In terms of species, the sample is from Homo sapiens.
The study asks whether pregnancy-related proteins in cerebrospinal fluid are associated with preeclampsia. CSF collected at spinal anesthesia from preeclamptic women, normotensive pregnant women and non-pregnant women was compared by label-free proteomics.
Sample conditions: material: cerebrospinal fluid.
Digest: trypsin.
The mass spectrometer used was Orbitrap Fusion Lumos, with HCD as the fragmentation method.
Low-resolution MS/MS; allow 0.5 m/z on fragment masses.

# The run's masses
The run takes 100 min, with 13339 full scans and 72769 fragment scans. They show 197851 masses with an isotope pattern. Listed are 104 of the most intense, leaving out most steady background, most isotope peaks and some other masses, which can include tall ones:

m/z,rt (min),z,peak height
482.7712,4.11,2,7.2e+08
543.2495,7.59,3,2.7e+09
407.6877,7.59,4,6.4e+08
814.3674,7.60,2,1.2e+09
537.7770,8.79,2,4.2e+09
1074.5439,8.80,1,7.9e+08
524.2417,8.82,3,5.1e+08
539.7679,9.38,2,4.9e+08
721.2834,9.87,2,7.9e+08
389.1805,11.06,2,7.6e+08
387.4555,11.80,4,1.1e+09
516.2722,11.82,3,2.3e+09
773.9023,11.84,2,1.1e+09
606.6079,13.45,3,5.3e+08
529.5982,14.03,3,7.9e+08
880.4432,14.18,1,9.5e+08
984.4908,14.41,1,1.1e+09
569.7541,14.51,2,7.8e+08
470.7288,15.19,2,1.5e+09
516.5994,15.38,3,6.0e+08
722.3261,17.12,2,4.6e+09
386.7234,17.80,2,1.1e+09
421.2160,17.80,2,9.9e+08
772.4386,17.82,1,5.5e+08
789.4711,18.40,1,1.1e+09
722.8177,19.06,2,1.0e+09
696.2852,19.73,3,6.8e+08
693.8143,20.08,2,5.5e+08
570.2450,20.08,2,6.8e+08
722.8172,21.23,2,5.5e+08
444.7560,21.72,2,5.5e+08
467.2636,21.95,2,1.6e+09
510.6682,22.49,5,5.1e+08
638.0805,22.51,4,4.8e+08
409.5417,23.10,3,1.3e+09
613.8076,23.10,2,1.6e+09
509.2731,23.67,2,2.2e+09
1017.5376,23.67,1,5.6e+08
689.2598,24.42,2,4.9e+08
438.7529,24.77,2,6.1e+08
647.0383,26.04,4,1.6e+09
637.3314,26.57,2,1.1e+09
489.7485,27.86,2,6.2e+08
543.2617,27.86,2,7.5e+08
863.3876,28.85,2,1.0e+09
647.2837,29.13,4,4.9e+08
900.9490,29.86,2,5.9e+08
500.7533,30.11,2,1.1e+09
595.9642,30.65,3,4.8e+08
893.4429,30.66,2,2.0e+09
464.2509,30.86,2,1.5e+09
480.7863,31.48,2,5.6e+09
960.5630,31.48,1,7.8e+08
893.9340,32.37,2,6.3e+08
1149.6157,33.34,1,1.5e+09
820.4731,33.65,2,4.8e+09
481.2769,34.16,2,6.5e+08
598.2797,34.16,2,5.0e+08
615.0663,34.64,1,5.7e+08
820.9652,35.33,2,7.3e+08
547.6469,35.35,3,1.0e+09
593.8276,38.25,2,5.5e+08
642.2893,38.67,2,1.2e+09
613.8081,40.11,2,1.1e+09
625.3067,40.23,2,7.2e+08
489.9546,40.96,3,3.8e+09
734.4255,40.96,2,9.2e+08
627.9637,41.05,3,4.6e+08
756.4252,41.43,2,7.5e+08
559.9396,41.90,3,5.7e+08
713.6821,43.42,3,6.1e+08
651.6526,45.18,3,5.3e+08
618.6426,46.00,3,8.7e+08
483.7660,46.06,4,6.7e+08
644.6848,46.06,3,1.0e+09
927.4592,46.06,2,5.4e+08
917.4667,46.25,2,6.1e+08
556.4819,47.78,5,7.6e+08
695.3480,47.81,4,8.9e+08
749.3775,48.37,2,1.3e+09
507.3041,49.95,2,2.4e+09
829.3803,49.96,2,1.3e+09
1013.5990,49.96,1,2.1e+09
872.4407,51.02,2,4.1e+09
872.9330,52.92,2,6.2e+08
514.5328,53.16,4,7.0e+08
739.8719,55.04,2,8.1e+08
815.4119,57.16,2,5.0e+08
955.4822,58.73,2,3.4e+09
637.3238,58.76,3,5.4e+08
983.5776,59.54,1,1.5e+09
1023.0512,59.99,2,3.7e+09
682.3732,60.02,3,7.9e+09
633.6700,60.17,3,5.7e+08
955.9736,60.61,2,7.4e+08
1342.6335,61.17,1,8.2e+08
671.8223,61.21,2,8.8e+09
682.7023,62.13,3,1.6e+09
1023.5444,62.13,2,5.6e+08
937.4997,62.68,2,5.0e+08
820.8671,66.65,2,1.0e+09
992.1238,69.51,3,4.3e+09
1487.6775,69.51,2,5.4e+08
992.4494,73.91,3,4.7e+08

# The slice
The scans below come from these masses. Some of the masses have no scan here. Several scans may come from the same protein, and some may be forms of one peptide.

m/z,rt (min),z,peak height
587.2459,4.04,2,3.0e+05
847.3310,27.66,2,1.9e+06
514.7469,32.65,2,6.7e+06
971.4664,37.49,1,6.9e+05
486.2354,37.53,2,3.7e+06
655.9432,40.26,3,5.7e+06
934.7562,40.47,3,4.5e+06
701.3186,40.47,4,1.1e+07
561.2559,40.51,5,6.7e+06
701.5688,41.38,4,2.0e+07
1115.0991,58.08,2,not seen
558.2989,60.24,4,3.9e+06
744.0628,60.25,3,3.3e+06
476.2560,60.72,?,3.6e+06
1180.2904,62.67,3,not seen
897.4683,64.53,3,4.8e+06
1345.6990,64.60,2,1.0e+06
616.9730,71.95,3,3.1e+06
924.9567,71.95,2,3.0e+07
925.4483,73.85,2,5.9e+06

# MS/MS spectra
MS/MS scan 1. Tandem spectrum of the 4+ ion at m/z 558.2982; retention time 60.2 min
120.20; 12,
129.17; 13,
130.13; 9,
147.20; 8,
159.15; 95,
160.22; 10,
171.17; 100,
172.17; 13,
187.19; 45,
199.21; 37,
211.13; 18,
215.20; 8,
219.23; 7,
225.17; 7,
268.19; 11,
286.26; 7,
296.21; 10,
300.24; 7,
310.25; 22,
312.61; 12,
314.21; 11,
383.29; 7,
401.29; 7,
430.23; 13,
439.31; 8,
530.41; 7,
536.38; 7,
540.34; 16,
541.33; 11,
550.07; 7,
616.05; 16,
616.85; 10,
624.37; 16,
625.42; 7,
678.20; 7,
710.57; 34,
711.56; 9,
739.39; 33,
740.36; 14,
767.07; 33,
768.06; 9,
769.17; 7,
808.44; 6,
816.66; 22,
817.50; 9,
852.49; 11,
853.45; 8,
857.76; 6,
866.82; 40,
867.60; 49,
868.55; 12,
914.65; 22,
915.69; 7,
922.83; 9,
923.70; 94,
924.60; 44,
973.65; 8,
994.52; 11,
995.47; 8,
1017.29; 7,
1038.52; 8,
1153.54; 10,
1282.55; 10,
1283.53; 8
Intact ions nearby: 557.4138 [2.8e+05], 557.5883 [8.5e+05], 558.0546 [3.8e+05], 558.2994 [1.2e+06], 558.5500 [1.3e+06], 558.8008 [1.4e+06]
Fragment assignments: y1 +K = 147.20 | y2 +Y = 310.25 | y3 +E = 439.31 | y5 +GK = 624.37 | y6 +N[+0.9840] = 739.39 | y7 +L = 852.49 | y8 +W = 1038.52 | y9 +D = 1153.54 | y10 +Q[+0.9840] = 1282.55 | y11²⁺ +H = 710.57 | y12²⁺ +L = 767.07 | y13²⁺ +V = 816.66 | y14²⁺ +T = 866.82 | y15²⁺ +L = 923.70 | y15³⁺ = 616.05 | y17³⁺ +SV = 678.20 | b2 +VV = 199.21 | b3 +S = 286.26 | b6²⁺ +VLT = 300.24 | y1-H2O = 129.17 | y15-H2O²⁺ = 914.65 | b3-H2O = 268.19 | b10-H2O²⁺ = 530.41 | a2 = 171.17 | imm(W) = 159.15 | y5+i = 625.42 | y6+i = 740.36 | y7+i = 853.45 | y10+i = 1283.53
Top candidate: VVSVLTVLHQ[+0.9840]DWLN[+0.9840]GKEYK
Match confidence: 95%
Other contenders: nothing close
Source protein: Immunoglobulin gamma-1 heavy chain (P0DOX5) (or a close relative)

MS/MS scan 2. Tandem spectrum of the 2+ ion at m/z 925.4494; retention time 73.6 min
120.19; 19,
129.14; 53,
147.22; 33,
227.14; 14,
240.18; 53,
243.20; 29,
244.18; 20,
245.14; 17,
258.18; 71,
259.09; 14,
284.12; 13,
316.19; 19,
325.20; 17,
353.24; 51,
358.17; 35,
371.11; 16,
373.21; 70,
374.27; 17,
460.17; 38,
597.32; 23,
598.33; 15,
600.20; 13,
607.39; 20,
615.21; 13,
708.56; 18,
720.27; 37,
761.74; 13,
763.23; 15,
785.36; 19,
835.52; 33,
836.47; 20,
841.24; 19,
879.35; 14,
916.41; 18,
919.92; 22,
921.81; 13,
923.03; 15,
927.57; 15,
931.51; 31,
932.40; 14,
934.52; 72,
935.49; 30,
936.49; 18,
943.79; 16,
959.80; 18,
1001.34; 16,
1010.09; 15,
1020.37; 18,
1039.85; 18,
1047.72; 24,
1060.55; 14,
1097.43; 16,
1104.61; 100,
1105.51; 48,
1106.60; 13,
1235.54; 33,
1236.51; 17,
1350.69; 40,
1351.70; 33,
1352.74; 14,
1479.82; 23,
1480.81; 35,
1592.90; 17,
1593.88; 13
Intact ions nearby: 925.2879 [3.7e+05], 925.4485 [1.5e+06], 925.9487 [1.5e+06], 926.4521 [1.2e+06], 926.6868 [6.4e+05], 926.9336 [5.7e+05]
Fragment assignments: y1 +K = 147.22 | y3 +PE = 373.21 | y4 +S = 460.17 | y5 +F = 607.39 | y6 +L = 720.27 | y7 +D = 835.52 | y8 +V = 934.52 | y9 +L = 1047.72 | y10 +G = 1104.61 | y11 +M = 1235.54 | y12 +D = 1350.69 | y13 +Q[+0.9840] = 1479.82 | y14 +L = 1592.90 | b2 +EQ = 258.18 | b3 +L = 371.11 | b5 +Q[+0.9840]D = 615.21 | y1-H2O = 129.14 | b2-H2O = 240.18 | b3-H2O = 353.24 | b5-H2O = 597.32 | b7-H2O = 785.36 | imm(F) = 120.19 | y3+i = 374.27 | y7+i = 836.47 | y8+i = 935.49 | y10+i = 1105.51 | y11+i = 1236.51 | y12+i = 1351.70 | y14+i = 1593.88
Top candidate: EQLQ[+0.9840]DMGLVDLFSPEK
Match confidence: 98%
Other contenders: nothing close
Source protein: Antithrombin-III (SERPINC1, P01008)

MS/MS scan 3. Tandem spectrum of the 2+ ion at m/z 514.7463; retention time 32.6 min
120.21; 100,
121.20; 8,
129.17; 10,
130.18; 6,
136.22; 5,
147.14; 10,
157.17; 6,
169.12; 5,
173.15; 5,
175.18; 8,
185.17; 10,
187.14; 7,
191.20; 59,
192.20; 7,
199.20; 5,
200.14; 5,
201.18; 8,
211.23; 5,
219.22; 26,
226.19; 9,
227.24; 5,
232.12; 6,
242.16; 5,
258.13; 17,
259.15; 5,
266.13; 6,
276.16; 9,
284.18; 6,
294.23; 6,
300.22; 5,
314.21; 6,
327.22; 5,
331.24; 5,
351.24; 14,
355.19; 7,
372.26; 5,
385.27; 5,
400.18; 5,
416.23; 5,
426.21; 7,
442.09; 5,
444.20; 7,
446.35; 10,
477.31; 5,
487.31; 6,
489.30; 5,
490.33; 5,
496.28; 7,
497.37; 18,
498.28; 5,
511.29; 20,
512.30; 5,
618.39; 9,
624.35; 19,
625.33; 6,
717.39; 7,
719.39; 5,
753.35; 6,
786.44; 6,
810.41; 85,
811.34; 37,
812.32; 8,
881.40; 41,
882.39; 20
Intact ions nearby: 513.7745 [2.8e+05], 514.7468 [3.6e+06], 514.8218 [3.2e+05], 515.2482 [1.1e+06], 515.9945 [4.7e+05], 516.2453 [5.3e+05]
Fragment assignments: y1 +K = 147.14 | y2 +F = 294.23 | y3 +G = 351.24 | y4 +C[+57.0215] = 511.29 | y5 +I = 624.35 | y6 +E = 753.35 | y7 +G = 810.41 | y8 +A = 881.40 | b2 +FA = 219.22 | b3 +G = 276.16 | y1-H2O = 129.17 | b2-H2O = 201.18 | b3-H2O = 258.13 | b7-H2O = 717.39 | a2 = 191.20 | y4+i = 512.30 | y5+i = 625.33 | y7+i = 811.34
Top candidate: FAGEIC[+57.0215]GFK
Match confidence: 99%
Other contenders: nothing close
Source protein: a variant or close relative of Calsyntenin-1 (CLSTN1, O94985)

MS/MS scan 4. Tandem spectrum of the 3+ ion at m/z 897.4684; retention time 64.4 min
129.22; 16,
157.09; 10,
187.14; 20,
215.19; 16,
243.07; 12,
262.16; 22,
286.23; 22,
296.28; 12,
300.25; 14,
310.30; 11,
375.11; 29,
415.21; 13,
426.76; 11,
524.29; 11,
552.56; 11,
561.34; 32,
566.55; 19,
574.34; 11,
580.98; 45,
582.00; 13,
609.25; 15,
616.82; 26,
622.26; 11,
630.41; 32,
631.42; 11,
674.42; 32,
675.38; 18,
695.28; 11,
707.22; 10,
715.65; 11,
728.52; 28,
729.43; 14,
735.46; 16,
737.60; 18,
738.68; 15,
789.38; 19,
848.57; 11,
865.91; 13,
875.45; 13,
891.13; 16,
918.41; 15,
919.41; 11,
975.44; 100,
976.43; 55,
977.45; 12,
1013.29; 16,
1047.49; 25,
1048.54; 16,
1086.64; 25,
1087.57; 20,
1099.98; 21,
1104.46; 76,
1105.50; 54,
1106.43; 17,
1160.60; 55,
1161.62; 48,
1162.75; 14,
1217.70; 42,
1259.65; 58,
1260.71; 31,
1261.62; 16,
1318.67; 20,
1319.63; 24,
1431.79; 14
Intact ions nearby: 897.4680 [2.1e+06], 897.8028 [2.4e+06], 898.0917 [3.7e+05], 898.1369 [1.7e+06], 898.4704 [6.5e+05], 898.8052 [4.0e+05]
Fragment assignments: y2 +DK = 262.16 | y3 +L = 375.11 | y5 +GE = 561.34 | y6 +L = 674.42 | y7 +D = 789.38 | y8 +E = 918.41 | y9 +G = 975.44 | y10 +E = 1104.46 | y11 +L = 1217.70 | y12 +T = 1318.67 | y13 +L = 1431.79 | b2 +GV = 157.09 | b3 +Q[+0.9840] = 286.23 | b7 = 735.46 | b10 +PSQ = 1047.49 | b10²⁺ = 524.29 | b11 +L = 1160.60 | b11²⁺ = 580.98 | b12 +V = 1259.65 | b12²⁺ = 630.41 | b14²⁺ +LT = 737.60 | b14-H2O²⁺ = 728.52 | y6+i = 675.38 | y9+i = 976.43 | b10+i = 1048.54 | y10+i = 1105.50 | b11+i = 1161.62 | b12+i = 1260.71
Top candidate: GVQ[+0.9840]IQAHPSQLVLTLEGEDLGELDK
Match confidence: 95%
Other contenders: nothing close
Source protein: Calsyntenin-1 (CLSTN1, O94985)

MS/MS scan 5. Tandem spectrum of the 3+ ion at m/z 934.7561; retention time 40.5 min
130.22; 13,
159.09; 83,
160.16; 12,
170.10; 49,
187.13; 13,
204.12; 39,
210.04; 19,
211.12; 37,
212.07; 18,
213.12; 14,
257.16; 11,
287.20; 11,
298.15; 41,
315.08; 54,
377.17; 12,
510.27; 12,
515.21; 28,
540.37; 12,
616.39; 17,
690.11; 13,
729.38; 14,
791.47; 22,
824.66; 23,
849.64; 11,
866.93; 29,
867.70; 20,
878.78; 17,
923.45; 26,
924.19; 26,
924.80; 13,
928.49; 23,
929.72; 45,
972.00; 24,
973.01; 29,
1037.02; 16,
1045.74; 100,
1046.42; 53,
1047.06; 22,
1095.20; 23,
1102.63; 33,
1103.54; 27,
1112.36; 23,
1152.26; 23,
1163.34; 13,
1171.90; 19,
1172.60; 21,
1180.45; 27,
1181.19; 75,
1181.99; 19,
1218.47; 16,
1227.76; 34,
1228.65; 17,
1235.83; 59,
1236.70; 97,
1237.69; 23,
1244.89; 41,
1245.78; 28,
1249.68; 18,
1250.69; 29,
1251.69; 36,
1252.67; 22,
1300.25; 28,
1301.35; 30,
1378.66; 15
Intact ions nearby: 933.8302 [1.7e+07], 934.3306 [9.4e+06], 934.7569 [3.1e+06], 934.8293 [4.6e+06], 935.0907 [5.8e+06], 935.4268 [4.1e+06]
Fragment assignments: y3 +TQ[+0.9840]K = 377.17 | y4 +Y = 540.37 | y6 +NH = 791.47 | y9 +ALH = 1112.36 | y11 +HE = 1378.66 | y11²⁺ = 690.11 | y16²⁺ = 972.00 | y17²⁺ +F = 1045.74 | y18²⁺ +V = 1095.20 | y19²⁺ +N = 1152.26 | y20²⁺ +G = 1180.45 | y21²⁺ +Q = 1244.89 | b2 +WQ = 315.08 | b2-NH3 = 298.15 | a2 = 287.20 | y7 or y15²⁺ = 928.49 | imm(W) = 159.09
Top candidate: WQQGNVFSC[+57.0215]SVMHEALHNHYTQ[+0.9840]K
Match confidence: 85%
Other contenders: nothing close
Source protein: Immunoglobulin gamma-1 heavy chain (P0DOX5) (or a close relative)

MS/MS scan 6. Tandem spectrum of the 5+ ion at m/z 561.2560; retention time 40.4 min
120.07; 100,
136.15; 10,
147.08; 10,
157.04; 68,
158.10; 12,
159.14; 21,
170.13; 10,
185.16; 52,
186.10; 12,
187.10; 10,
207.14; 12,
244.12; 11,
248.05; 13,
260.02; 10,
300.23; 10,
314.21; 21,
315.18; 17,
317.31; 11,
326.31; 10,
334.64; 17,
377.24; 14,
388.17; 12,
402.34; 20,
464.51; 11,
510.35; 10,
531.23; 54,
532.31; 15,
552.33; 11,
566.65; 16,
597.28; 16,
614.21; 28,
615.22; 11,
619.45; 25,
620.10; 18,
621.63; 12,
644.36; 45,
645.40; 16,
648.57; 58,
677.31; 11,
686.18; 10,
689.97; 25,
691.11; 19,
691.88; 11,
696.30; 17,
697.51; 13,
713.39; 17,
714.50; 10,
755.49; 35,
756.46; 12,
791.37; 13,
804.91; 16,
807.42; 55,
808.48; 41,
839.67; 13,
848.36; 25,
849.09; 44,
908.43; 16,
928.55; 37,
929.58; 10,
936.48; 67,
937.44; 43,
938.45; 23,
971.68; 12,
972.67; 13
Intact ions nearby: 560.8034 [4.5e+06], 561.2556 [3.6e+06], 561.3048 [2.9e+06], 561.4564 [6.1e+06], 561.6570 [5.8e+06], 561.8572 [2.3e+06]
The same neutral mass as scan 5, at another charge and at about the same time. Shared peaks include scan 5's y3, y6 and y11²⁺.
Fragment assignments: y1 +K = 147.08 | y3 +TQ[+0.9840] = 377.24 | y5 +HY = 677.31 | y6 +N = 791.37 | y11²⁺ = 689.97 | y12²⁺ +M = 755.49 | y13²⁺ +V = 804.91 | y14²⁺ +S = 848.36 | y16³⁺ +SC[+57.0215] = 648.57 | b5 = 614.21 | b6 +V = 713.39 | b5-NH3 = 597.28 | b6-NH3 = 696.30 | y7 or y15²⁺ = 928.55 | imm(F) = 120.07 | imm(Y) = 136.15 | imm(W) = 159.14 | b5+i = 615.22 | b6+i = 714.50
Top candidate: WQQGNVFSC[+57.0215]SVMHEALHNHYTQ[+0.9840]K
Match confidence: 95%
Other contenders: nothing close
Source protein: Immunoglobulin gamma-1 heavy chain (P0DOX5) (or a close relative)

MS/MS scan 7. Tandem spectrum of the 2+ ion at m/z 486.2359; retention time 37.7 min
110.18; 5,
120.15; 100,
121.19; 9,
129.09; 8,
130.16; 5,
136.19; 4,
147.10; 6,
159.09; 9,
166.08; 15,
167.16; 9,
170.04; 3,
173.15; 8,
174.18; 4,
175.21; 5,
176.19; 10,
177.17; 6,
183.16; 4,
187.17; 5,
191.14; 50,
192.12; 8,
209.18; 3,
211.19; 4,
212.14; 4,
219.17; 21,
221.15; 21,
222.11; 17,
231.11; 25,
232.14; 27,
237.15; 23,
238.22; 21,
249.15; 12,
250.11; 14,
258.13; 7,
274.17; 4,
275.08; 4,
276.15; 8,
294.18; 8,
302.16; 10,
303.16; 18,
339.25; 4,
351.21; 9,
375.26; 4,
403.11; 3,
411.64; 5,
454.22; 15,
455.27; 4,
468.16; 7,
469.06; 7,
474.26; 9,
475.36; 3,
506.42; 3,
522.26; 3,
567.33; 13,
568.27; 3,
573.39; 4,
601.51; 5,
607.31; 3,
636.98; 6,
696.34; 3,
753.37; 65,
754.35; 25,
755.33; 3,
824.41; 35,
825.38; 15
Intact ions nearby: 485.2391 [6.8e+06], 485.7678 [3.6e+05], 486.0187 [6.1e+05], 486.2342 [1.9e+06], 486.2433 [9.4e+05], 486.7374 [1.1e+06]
Compared with scan 3, this peptide measures about 57.02 Da lighter. The peaks in common include scan 3's b2, b3, y1, y2 and y3. Shifted by that mass: scan 3's y4 to 454.22, y5 to 567.33, y6 to 696.34, y7 to 753.37, y8 to 824.41.
Fragment assignments: y1 +K = 147.10 | y2 +F = 294.18 | y3 +G = 351.21 | y4 +C = 454.22 | y5 +I = 567.33 | y6 +E = 696.34 | y7 +G = 753.37 | y8 +A = 824.41 | b2 +FA = 219.17 | b3 +G = 276.15 | b8 = 825.38 | y1-H2O = 129.09 | b3-H2O = 258.13 | a2 = 191.14 | y4+i = 455.27 | y5+i = 568.27 | y7+i = 754.35
Top candidate: FAGEICGFK
Match confidence: 99%
Other contenders: nothing close
Source protein: a variant or close relative of Calsyntenin-1 (CLSTN1, O94985)

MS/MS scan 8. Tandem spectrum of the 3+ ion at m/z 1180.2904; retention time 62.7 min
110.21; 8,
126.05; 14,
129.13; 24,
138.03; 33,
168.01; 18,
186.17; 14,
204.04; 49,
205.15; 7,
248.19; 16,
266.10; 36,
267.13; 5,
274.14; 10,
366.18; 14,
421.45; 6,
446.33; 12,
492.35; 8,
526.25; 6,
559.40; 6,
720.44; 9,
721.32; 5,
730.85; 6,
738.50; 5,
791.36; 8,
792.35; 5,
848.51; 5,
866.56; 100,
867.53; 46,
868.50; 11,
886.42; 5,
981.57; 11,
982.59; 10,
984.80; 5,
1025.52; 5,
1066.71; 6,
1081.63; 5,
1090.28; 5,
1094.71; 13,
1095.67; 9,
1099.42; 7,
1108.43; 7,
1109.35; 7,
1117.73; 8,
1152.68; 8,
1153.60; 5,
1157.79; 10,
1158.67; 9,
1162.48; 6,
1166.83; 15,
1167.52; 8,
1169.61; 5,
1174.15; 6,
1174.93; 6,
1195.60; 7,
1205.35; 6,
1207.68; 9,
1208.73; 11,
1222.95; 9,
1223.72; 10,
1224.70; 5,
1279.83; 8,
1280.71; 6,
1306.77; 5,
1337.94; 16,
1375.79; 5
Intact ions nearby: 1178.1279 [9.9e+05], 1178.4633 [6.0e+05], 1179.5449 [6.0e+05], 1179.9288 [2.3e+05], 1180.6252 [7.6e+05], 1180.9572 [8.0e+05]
Fragment assignments: y4 = 446.33 | y5 +I = 559.40 | y8 +PPL = 866.56 | y9 +D = 981.57 | y10 +L = 1094.71 | y11 +L = 1207.68 | y12 +V = 1306.77 | b2 +HK = 266.10 | b6 = 791.36 | b9 +PTY = 1152.68 | b18²⁺ = 1066.71 | b20²⁺ +TV = 1166.83 | b21²⁺ +L = 1222.95 | b22²⁺ +L = 1279.83 | y1-H2O = 129.13 | y8-H2O = 848.51 | b2-H2O = 248.19 | b20-H2O²⁺ = 1157.79 | imm(H) = 110.21 | y8+i = 867.53 | y10+i = 1095.67 | b9+i = 1153.60
Top candidate: HKPWLEPTYHGIVTENDNTVLLDPPLIALDK
Match confidence: 90%
Other contenders: nothing close
Source protein: Calsyntenin-1 (CLSTN1, O94985)

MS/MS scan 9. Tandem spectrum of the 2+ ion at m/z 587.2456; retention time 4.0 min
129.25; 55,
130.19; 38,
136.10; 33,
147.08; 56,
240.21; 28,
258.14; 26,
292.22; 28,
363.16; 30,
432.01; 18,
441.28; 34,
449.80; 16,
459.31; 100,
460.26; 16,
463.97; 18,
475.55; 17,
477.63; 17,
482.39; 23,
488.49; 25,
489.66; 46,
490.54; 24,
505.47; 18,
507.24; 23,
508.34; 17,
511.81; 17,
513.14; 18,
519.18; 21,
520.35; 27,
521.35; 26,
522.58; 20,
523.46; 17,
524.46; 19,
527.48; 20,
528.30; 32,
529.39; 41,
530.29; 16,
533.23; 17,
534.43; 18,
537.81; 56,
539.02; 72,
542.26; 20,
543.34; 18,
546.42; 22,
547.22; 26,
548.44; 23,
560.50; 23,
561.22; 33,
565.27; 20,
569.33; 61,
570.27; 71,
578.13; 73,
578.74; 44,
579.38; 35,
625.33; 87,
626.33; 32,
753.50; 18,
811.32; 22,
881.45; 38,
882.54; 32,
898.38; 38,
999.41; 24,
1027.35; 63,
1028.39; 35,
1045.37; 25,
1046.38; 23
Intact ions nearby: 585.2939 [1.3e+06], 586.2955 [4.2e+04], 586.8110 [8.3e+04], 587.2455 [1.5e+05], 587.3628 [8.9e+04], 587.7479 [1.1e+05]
Fragment assignments: y1 +K = 147.08 | y3 +SE = 363.16 | y7 = 898.38 | y8²⁺ +D = 507.24 | b3 +C[+57.0215]DR = 432.01 | b4 +D = 547.22 | b6 +TY = 811.32 | b8 +SE = 1027.35 | a4 = 519.18 | a8 = 999.41 | y2-H2O or b2-H2O = 258.14 | y7²⁺ or b7²⁺ = 449.80 | precursor-H2O²⁺ = 578.13 | imm(Y) = 136.10 | b8+i = 1028.39
Top candidate: C[+57.0215]DRDTYSEK
Match confidence: 99%
Other contenders: nothing close
Source protein: Calsyntenin-1 (CLSTN1, O94985)

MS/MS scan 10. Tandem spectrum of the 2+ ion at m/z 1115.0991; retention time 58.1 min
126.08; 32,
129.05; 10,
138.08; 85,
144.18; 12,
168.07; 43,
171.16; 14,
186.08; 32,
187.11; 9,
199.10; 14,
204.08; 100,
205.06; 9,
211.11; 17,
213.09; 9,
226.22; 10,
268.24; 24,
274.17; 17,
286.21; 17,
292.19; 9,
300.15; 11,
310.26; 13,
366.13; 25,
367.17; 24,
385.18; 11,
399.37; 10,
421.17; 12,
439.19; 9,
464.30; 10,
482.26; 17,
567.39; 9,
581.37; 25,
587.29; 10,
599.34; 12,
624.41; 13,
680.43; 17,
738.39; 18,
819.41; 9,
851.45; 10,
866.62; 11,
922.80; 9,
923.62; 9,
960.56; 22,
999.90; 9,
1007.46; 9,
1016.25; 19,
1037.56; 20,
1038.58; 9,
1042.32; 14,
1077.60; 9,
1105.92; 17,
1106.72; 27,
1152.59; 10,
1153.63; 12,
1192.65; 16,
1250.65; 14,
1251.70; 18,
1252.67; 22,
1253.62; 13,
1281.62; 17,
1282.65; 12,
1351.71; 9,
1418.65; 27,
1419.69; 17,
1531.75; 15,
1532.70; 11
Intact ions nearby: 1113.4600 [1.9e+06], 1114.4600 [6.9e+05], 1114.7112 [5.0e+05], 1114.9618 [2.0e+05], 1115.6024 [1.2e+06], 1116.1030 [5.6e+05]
Against scan 1, this peptide measures about 0.98 Da lighter. The peaks in common include that scan's b2, b3, y2, y3, y5 and y14²⁺.
Fragment assignments: y2 +YK = 310.26 | y3 +E = 439.19 | y4 +K = 567.39 | y5 +G = 624.41 | y6 +N = 738.39 | y7 +L = 851.45 | y8 +W = 1037.56 | y9 +D = 1152.59 | y10 +Q[+0.9840] = 1281.62 | y11 +H = 1418.65 | y12 +L = 1531.75 | y14²⁺ +TV = 866.62 | y17²⁺ +SVL = 1016.25 | b2 +VV = 199.10 | b3 +S = 286.21 | b4 +V = 385.18 | b6 +LT = 599.34 | b10 = 1077.60 | b11 +D = 1192.65 | b17²⁺ = 960.56 | y1-H2O = 129.05 | y2-H2O = 292.19 | y3-H2O = 421.17 | b3-H2O = 268.24 | b6-H2O = 581.37 | b7-H2O = 680.43 | a2 = 171.16 | y8+i = 1038.58 | y10+i = 1282.65 | y11+i = 1419.69 | y12+i = 1532.70
Top candidate: VVSVLTVLHQ[+0.9840]DWLNGKEYK
Match confidence: 99%
Other contenders: nothing close
Source protein: Immunoglobulin gamma-1 heavy chain (P0DOX5) (or a close relative)

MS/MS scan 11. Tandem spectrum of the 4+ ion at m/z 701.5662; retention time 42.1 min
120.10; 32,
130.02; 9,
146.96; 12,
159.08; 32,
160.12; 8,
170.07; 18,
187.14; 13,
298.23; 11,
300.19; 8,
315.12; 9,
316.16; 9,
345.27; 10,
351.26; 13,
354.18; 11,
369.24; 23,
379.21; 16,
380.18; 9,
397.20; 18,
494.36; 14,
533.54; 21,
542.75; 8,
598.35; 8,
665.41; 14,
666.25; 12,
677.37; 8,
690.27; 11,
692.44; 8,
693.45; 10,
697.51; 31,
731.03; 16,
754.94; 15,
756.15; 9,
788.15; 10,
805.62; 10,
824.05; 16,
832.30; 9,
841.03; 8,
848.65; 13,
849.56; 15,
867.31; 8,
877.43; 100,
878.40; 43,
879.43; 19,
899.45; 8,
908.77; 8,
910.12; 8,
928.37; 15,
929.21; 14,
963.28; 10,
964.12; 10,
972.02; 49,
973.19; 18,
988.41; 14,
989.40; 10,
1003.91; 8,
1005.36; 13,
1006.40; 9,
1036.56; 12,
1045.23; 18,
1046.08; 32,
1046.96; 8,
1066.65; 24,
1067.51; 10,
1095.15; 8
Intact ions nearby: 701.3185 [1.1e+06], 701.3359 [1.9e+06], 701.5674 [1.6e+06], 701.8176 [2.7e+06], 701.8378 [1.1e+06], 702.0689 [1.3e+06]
Fragment assignments: y1 +K = 146.96 | y5 = 677.37 | y11²⁺ = 690.27 | y14²⁺ +SVM = 848.65 | y16²⁺ +SC[+57.0215] = 972.02 | y18²⁺ +VF = 1095.15 | b2 +WQ = 315.12 | y7 or y15²⁺ = 928.37 | imm(F) = 120.10 | imm(W) = 159.08
Top candidate: WQQ[+0.9840]GNVFSC[+57.0215]SVMHEALHNHYTQ[+0.9840]K
Match confidence: 30%
Other contenders: WQQGN[+0.9840]VFSC[+57.0215]SVMHEALHNHYTQ[+0.9840]K (20%); WQQGNVFSC[+57.0215]SVMHEALHN[+0.9840]HYTQ[+0.9840]K (10%); WQ[+0.9840]QGNVFSC[+57.0215]SVMHEALHNHYTQ[+0.9840]K (10%)
The doubt is over which residue is modified.
Source protein: Immunoglobulin gamma-1 heavy chain (P0DOX5) (or a close relative), if the peptide is right

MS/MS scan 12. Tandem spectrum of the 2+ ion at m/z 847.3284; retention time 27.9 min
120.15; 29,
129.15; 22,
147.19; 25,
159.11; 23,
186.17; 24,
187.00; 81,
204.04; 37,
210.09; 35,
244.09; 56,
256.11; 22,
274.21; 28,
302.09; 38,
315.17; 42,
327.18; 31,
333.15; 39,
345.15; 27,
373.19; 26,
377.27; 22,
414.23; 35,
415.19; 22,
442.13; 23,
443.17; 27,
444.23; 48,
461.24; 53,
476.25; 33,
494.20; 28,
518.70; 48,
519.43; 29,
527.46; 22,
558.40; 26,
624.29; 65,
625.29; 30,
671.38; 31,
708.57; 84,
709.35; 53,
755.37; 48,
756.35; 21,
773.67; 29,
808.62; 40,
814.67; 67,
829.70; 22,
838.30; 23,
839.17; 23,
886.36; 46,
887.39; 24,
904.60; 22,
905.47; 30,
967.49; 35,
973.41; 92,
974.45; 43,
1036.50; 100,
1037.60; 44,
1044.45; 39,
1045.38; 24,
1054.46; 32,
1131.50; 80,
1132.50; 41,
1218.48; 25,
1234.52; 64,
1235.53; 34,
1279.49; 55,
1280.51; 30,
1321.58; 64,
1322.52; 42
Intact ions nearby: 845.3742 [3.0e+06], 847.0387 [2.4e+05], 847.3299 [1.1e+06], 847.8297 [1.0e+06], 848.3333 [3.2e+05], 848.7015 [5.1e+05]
Fragment assignments: y1 +K = 147.19 | y2 +G = 204.04 | y3 +E = 333.15 | y4 +Q = 461.24 | y5 +Y = 624.29 | y6 +M = 755.37 | y7 +M = 886.36 | y8 +S = 973.41 | y9 +A = 1044.45 | y10 +S = 1131.50 | y11 +C = 1234.52 | y12 +S = 1321.58 | b2 +AD = 187.00 | b3 +G = 244.09 | b4 +E = 373.19 | y1-H2O = 129.15 | y2-H2O = 186.17 | b5-H2O = 442.13 | a2 = 159.11 | a4 = 345.15 | y4-H2O or b5-NH3 = 443.17 | precursor-H2O²⁺ = 838.30 | y5+i = 625.29 | y6+i = 756.35 | y7+i = 887.39 | y8+i = 974.45 | y9+i = 1045.38 | y10+i = 1132.50 | y11+i = 1235.53 | y12+i = 1322.52
Top candidate: ADGESCSASMMYQEGK
Match confidence: 99%
Other contenders: nothing close
Source protein: Antithrombin-III (SERPINC1, P01008)

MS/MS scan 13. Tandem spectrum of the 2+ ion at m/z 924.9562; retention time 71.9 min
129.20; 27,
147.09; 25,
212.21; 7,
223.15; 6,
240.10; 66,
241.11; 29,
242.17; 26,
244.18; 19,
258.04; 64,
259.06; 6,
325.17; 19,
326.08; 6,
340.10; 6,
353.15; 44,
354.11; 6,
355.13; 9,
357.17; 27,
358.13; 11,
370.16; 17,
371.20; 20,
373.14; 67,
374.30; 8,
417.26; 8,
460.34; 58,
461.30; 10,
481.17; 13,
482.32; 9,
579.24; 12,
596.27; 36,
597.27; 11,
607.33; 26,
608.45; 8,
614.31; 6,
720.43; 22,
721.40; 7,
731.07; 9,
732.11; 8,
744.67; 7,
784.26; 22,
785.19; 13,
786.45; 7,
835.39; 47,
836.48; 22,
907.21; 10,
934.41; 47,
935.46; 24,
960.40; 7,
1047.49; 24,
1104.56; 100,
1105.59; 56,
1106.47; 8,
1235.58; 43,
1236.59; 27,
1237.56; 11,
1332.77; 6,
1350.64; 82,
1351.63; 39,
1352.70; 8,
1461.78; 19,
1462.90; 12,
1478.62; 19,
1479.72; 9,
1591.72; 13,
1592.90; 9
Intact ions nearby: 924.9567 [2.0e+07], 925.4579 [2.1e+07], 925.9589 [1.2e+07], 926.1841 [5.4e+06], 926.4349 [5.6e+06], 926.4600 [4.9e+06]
Compared with scan 2, this peptide measures about 0.99 Da lighter. The peaks in common include that scan's y5, y6, y7, y8, y9, y10, y11 and y12.
Fragment assignments: y1 +K = 147.09 | y3 +PE = 373.14 | y4 +S = 460.34 | y5 +F = 607.33 | y6 +L = 720.43 | y7 +D = 835.39 | y8 +V = 934.41 | y9 +L = 1047.49 | y10 +G = 1104.56 | y11 +M = 1235.58 | y12 +D = 1350.64 | y13 +Q = 1478.62 | y14 +L = 1591.72 | b2 +EQ = 258.04 | b3 +L = 371.20 | b5 +QD = 614.31 | y3-H2O = 355.13 | y12-H2O = 1332.77 | y13-H2O²⁺ = 731.07 | b2-H2O = 240.10 | b3-H2O = 353.15 | b4-H2O = 481.17 | b5-H2O = 596.27 | b7-H2O = 784.26 | y3+i = 374.30 | y4+i = 461.30 | y5+i = 608.45 | y6+i = 721.40 | y7+i = 836.48 | y8+i = 935.46 | y10+i = 1105.59 | y11+i = 1236.59 | y12+i = 1351.63 | y13+i = 1479.72 | y14+i = 1592.90
Top candidate: EQLQDMGLVDLFSPEK
Match confidence: 99%
Other contenders: nothing close
Source protein: Antithrombin-III (SERPINC1, P01008)

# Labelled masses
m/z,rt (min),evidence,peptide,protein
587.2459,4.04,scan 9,C[+57.0215]DRDTYSEK,CLSTN1
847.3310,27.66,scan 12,ADGESCSASMMYQEGK,SERPINC1
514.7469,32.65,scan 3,FAGEIC[+57.0215]GFK,a variant or close relative of CLSTN1
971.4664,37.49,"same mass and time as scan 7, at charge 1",FAGEICGFK,a variant or close relative of CLSTN1
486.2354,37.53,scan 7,FAGEICGFK,a variant or close relative of CLSTN1
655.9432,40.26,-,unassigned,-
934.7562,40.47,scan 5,WQQGNVFSC[+57.0215]SVMHEALHNHYTQ[+0.9840]K,Immunoglobulin gamma-1 heavy chain (P0DOX5) (or a close relative)
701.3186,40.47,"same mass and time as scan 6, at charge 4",WQQGNVFSC[+57.0215]SVMHEALHNHYTQ[+0.9840]K,Immunoglobulin gamma-1 heavy chain (P0DOX5) (or a close relative)
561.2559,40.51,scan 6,WQQGNVFSC[+57.0215]SVMHEALHNHYTQ[+0.9840]K,Immunoglobulin gamma-1 heavy chain (P0DOX5) (or a close relative)
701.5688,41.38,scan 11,WQQ[+0.9840]GNVFSC[+57.0215]SVMHEALHNHYTQ[+0.9840]K (only a guess),"Immunoglobulin gamma-1 heavy chain (P0DOX5) (or a close relative), if the peptide is right"
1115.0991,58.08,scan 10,VVSVLTVLHQ[+0.9840]DWLNGKEYK,Immunoglobulin gamma-1 heavy chain (P0DOX5) (or a close relative)
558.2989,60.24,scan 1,VVSVLTVLHQ[+0.9840]DWLN[+0.9840]GKEYK,Immunoglobulin gamma-1 heavy chain (P0DOX5) (or a close relative)
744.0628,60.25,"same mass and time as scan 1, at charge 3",VVSVLTVLHQ[+0.9840]DWLN[+0.9840]GKEYK,Immunoglobulin gamma-1 heavy chain (P0DOX5) (or a close relative)
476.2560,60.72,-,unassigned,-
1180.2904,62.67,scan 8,HKPWLEPTYHGIVTENDNTVLLDPPLIALDK,CLSTN1
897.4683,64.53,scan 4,GVQ[+0.9840]IQAHPSQLVLTLEGEDLGELDK,CLSTN1
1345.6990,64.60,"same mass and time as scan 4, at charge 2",GVQ[+0.9840]IQAHPSQLVLTLEGEDLGELDK,CLSTN1
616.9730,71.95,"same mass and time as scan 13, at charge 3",EQLQDMGLVDLFSPEK,SERPINC1
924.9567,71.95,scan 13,EQLQDMGLVDLFSPEK,SERPINC1
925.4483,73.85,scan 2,EQLQ[+0.9840]DMGLVDLFSPEK,SERPINC1

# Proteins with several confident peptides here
- Scans 1, 5, 6 and 10: 2 peptides of Immunoglobulin gamma-1 heavy chain (P0DOX5). These scans cover residues 304-322 and 419-441 of its 449 residues. Each could also come from a close relative. Scan 11 may belong here too.
- Scans 2, 12 and 13: 2 peptides of Antithrombin-III (SERPINC1, P01008). These scans cover residues 274-289 and 365-380 of its 464 residues.
- Scans 3, 4, 7, 8 and 9: 4 peptides of Calsyntenin-1 (CLSTN1, O94985) or of its close relatives.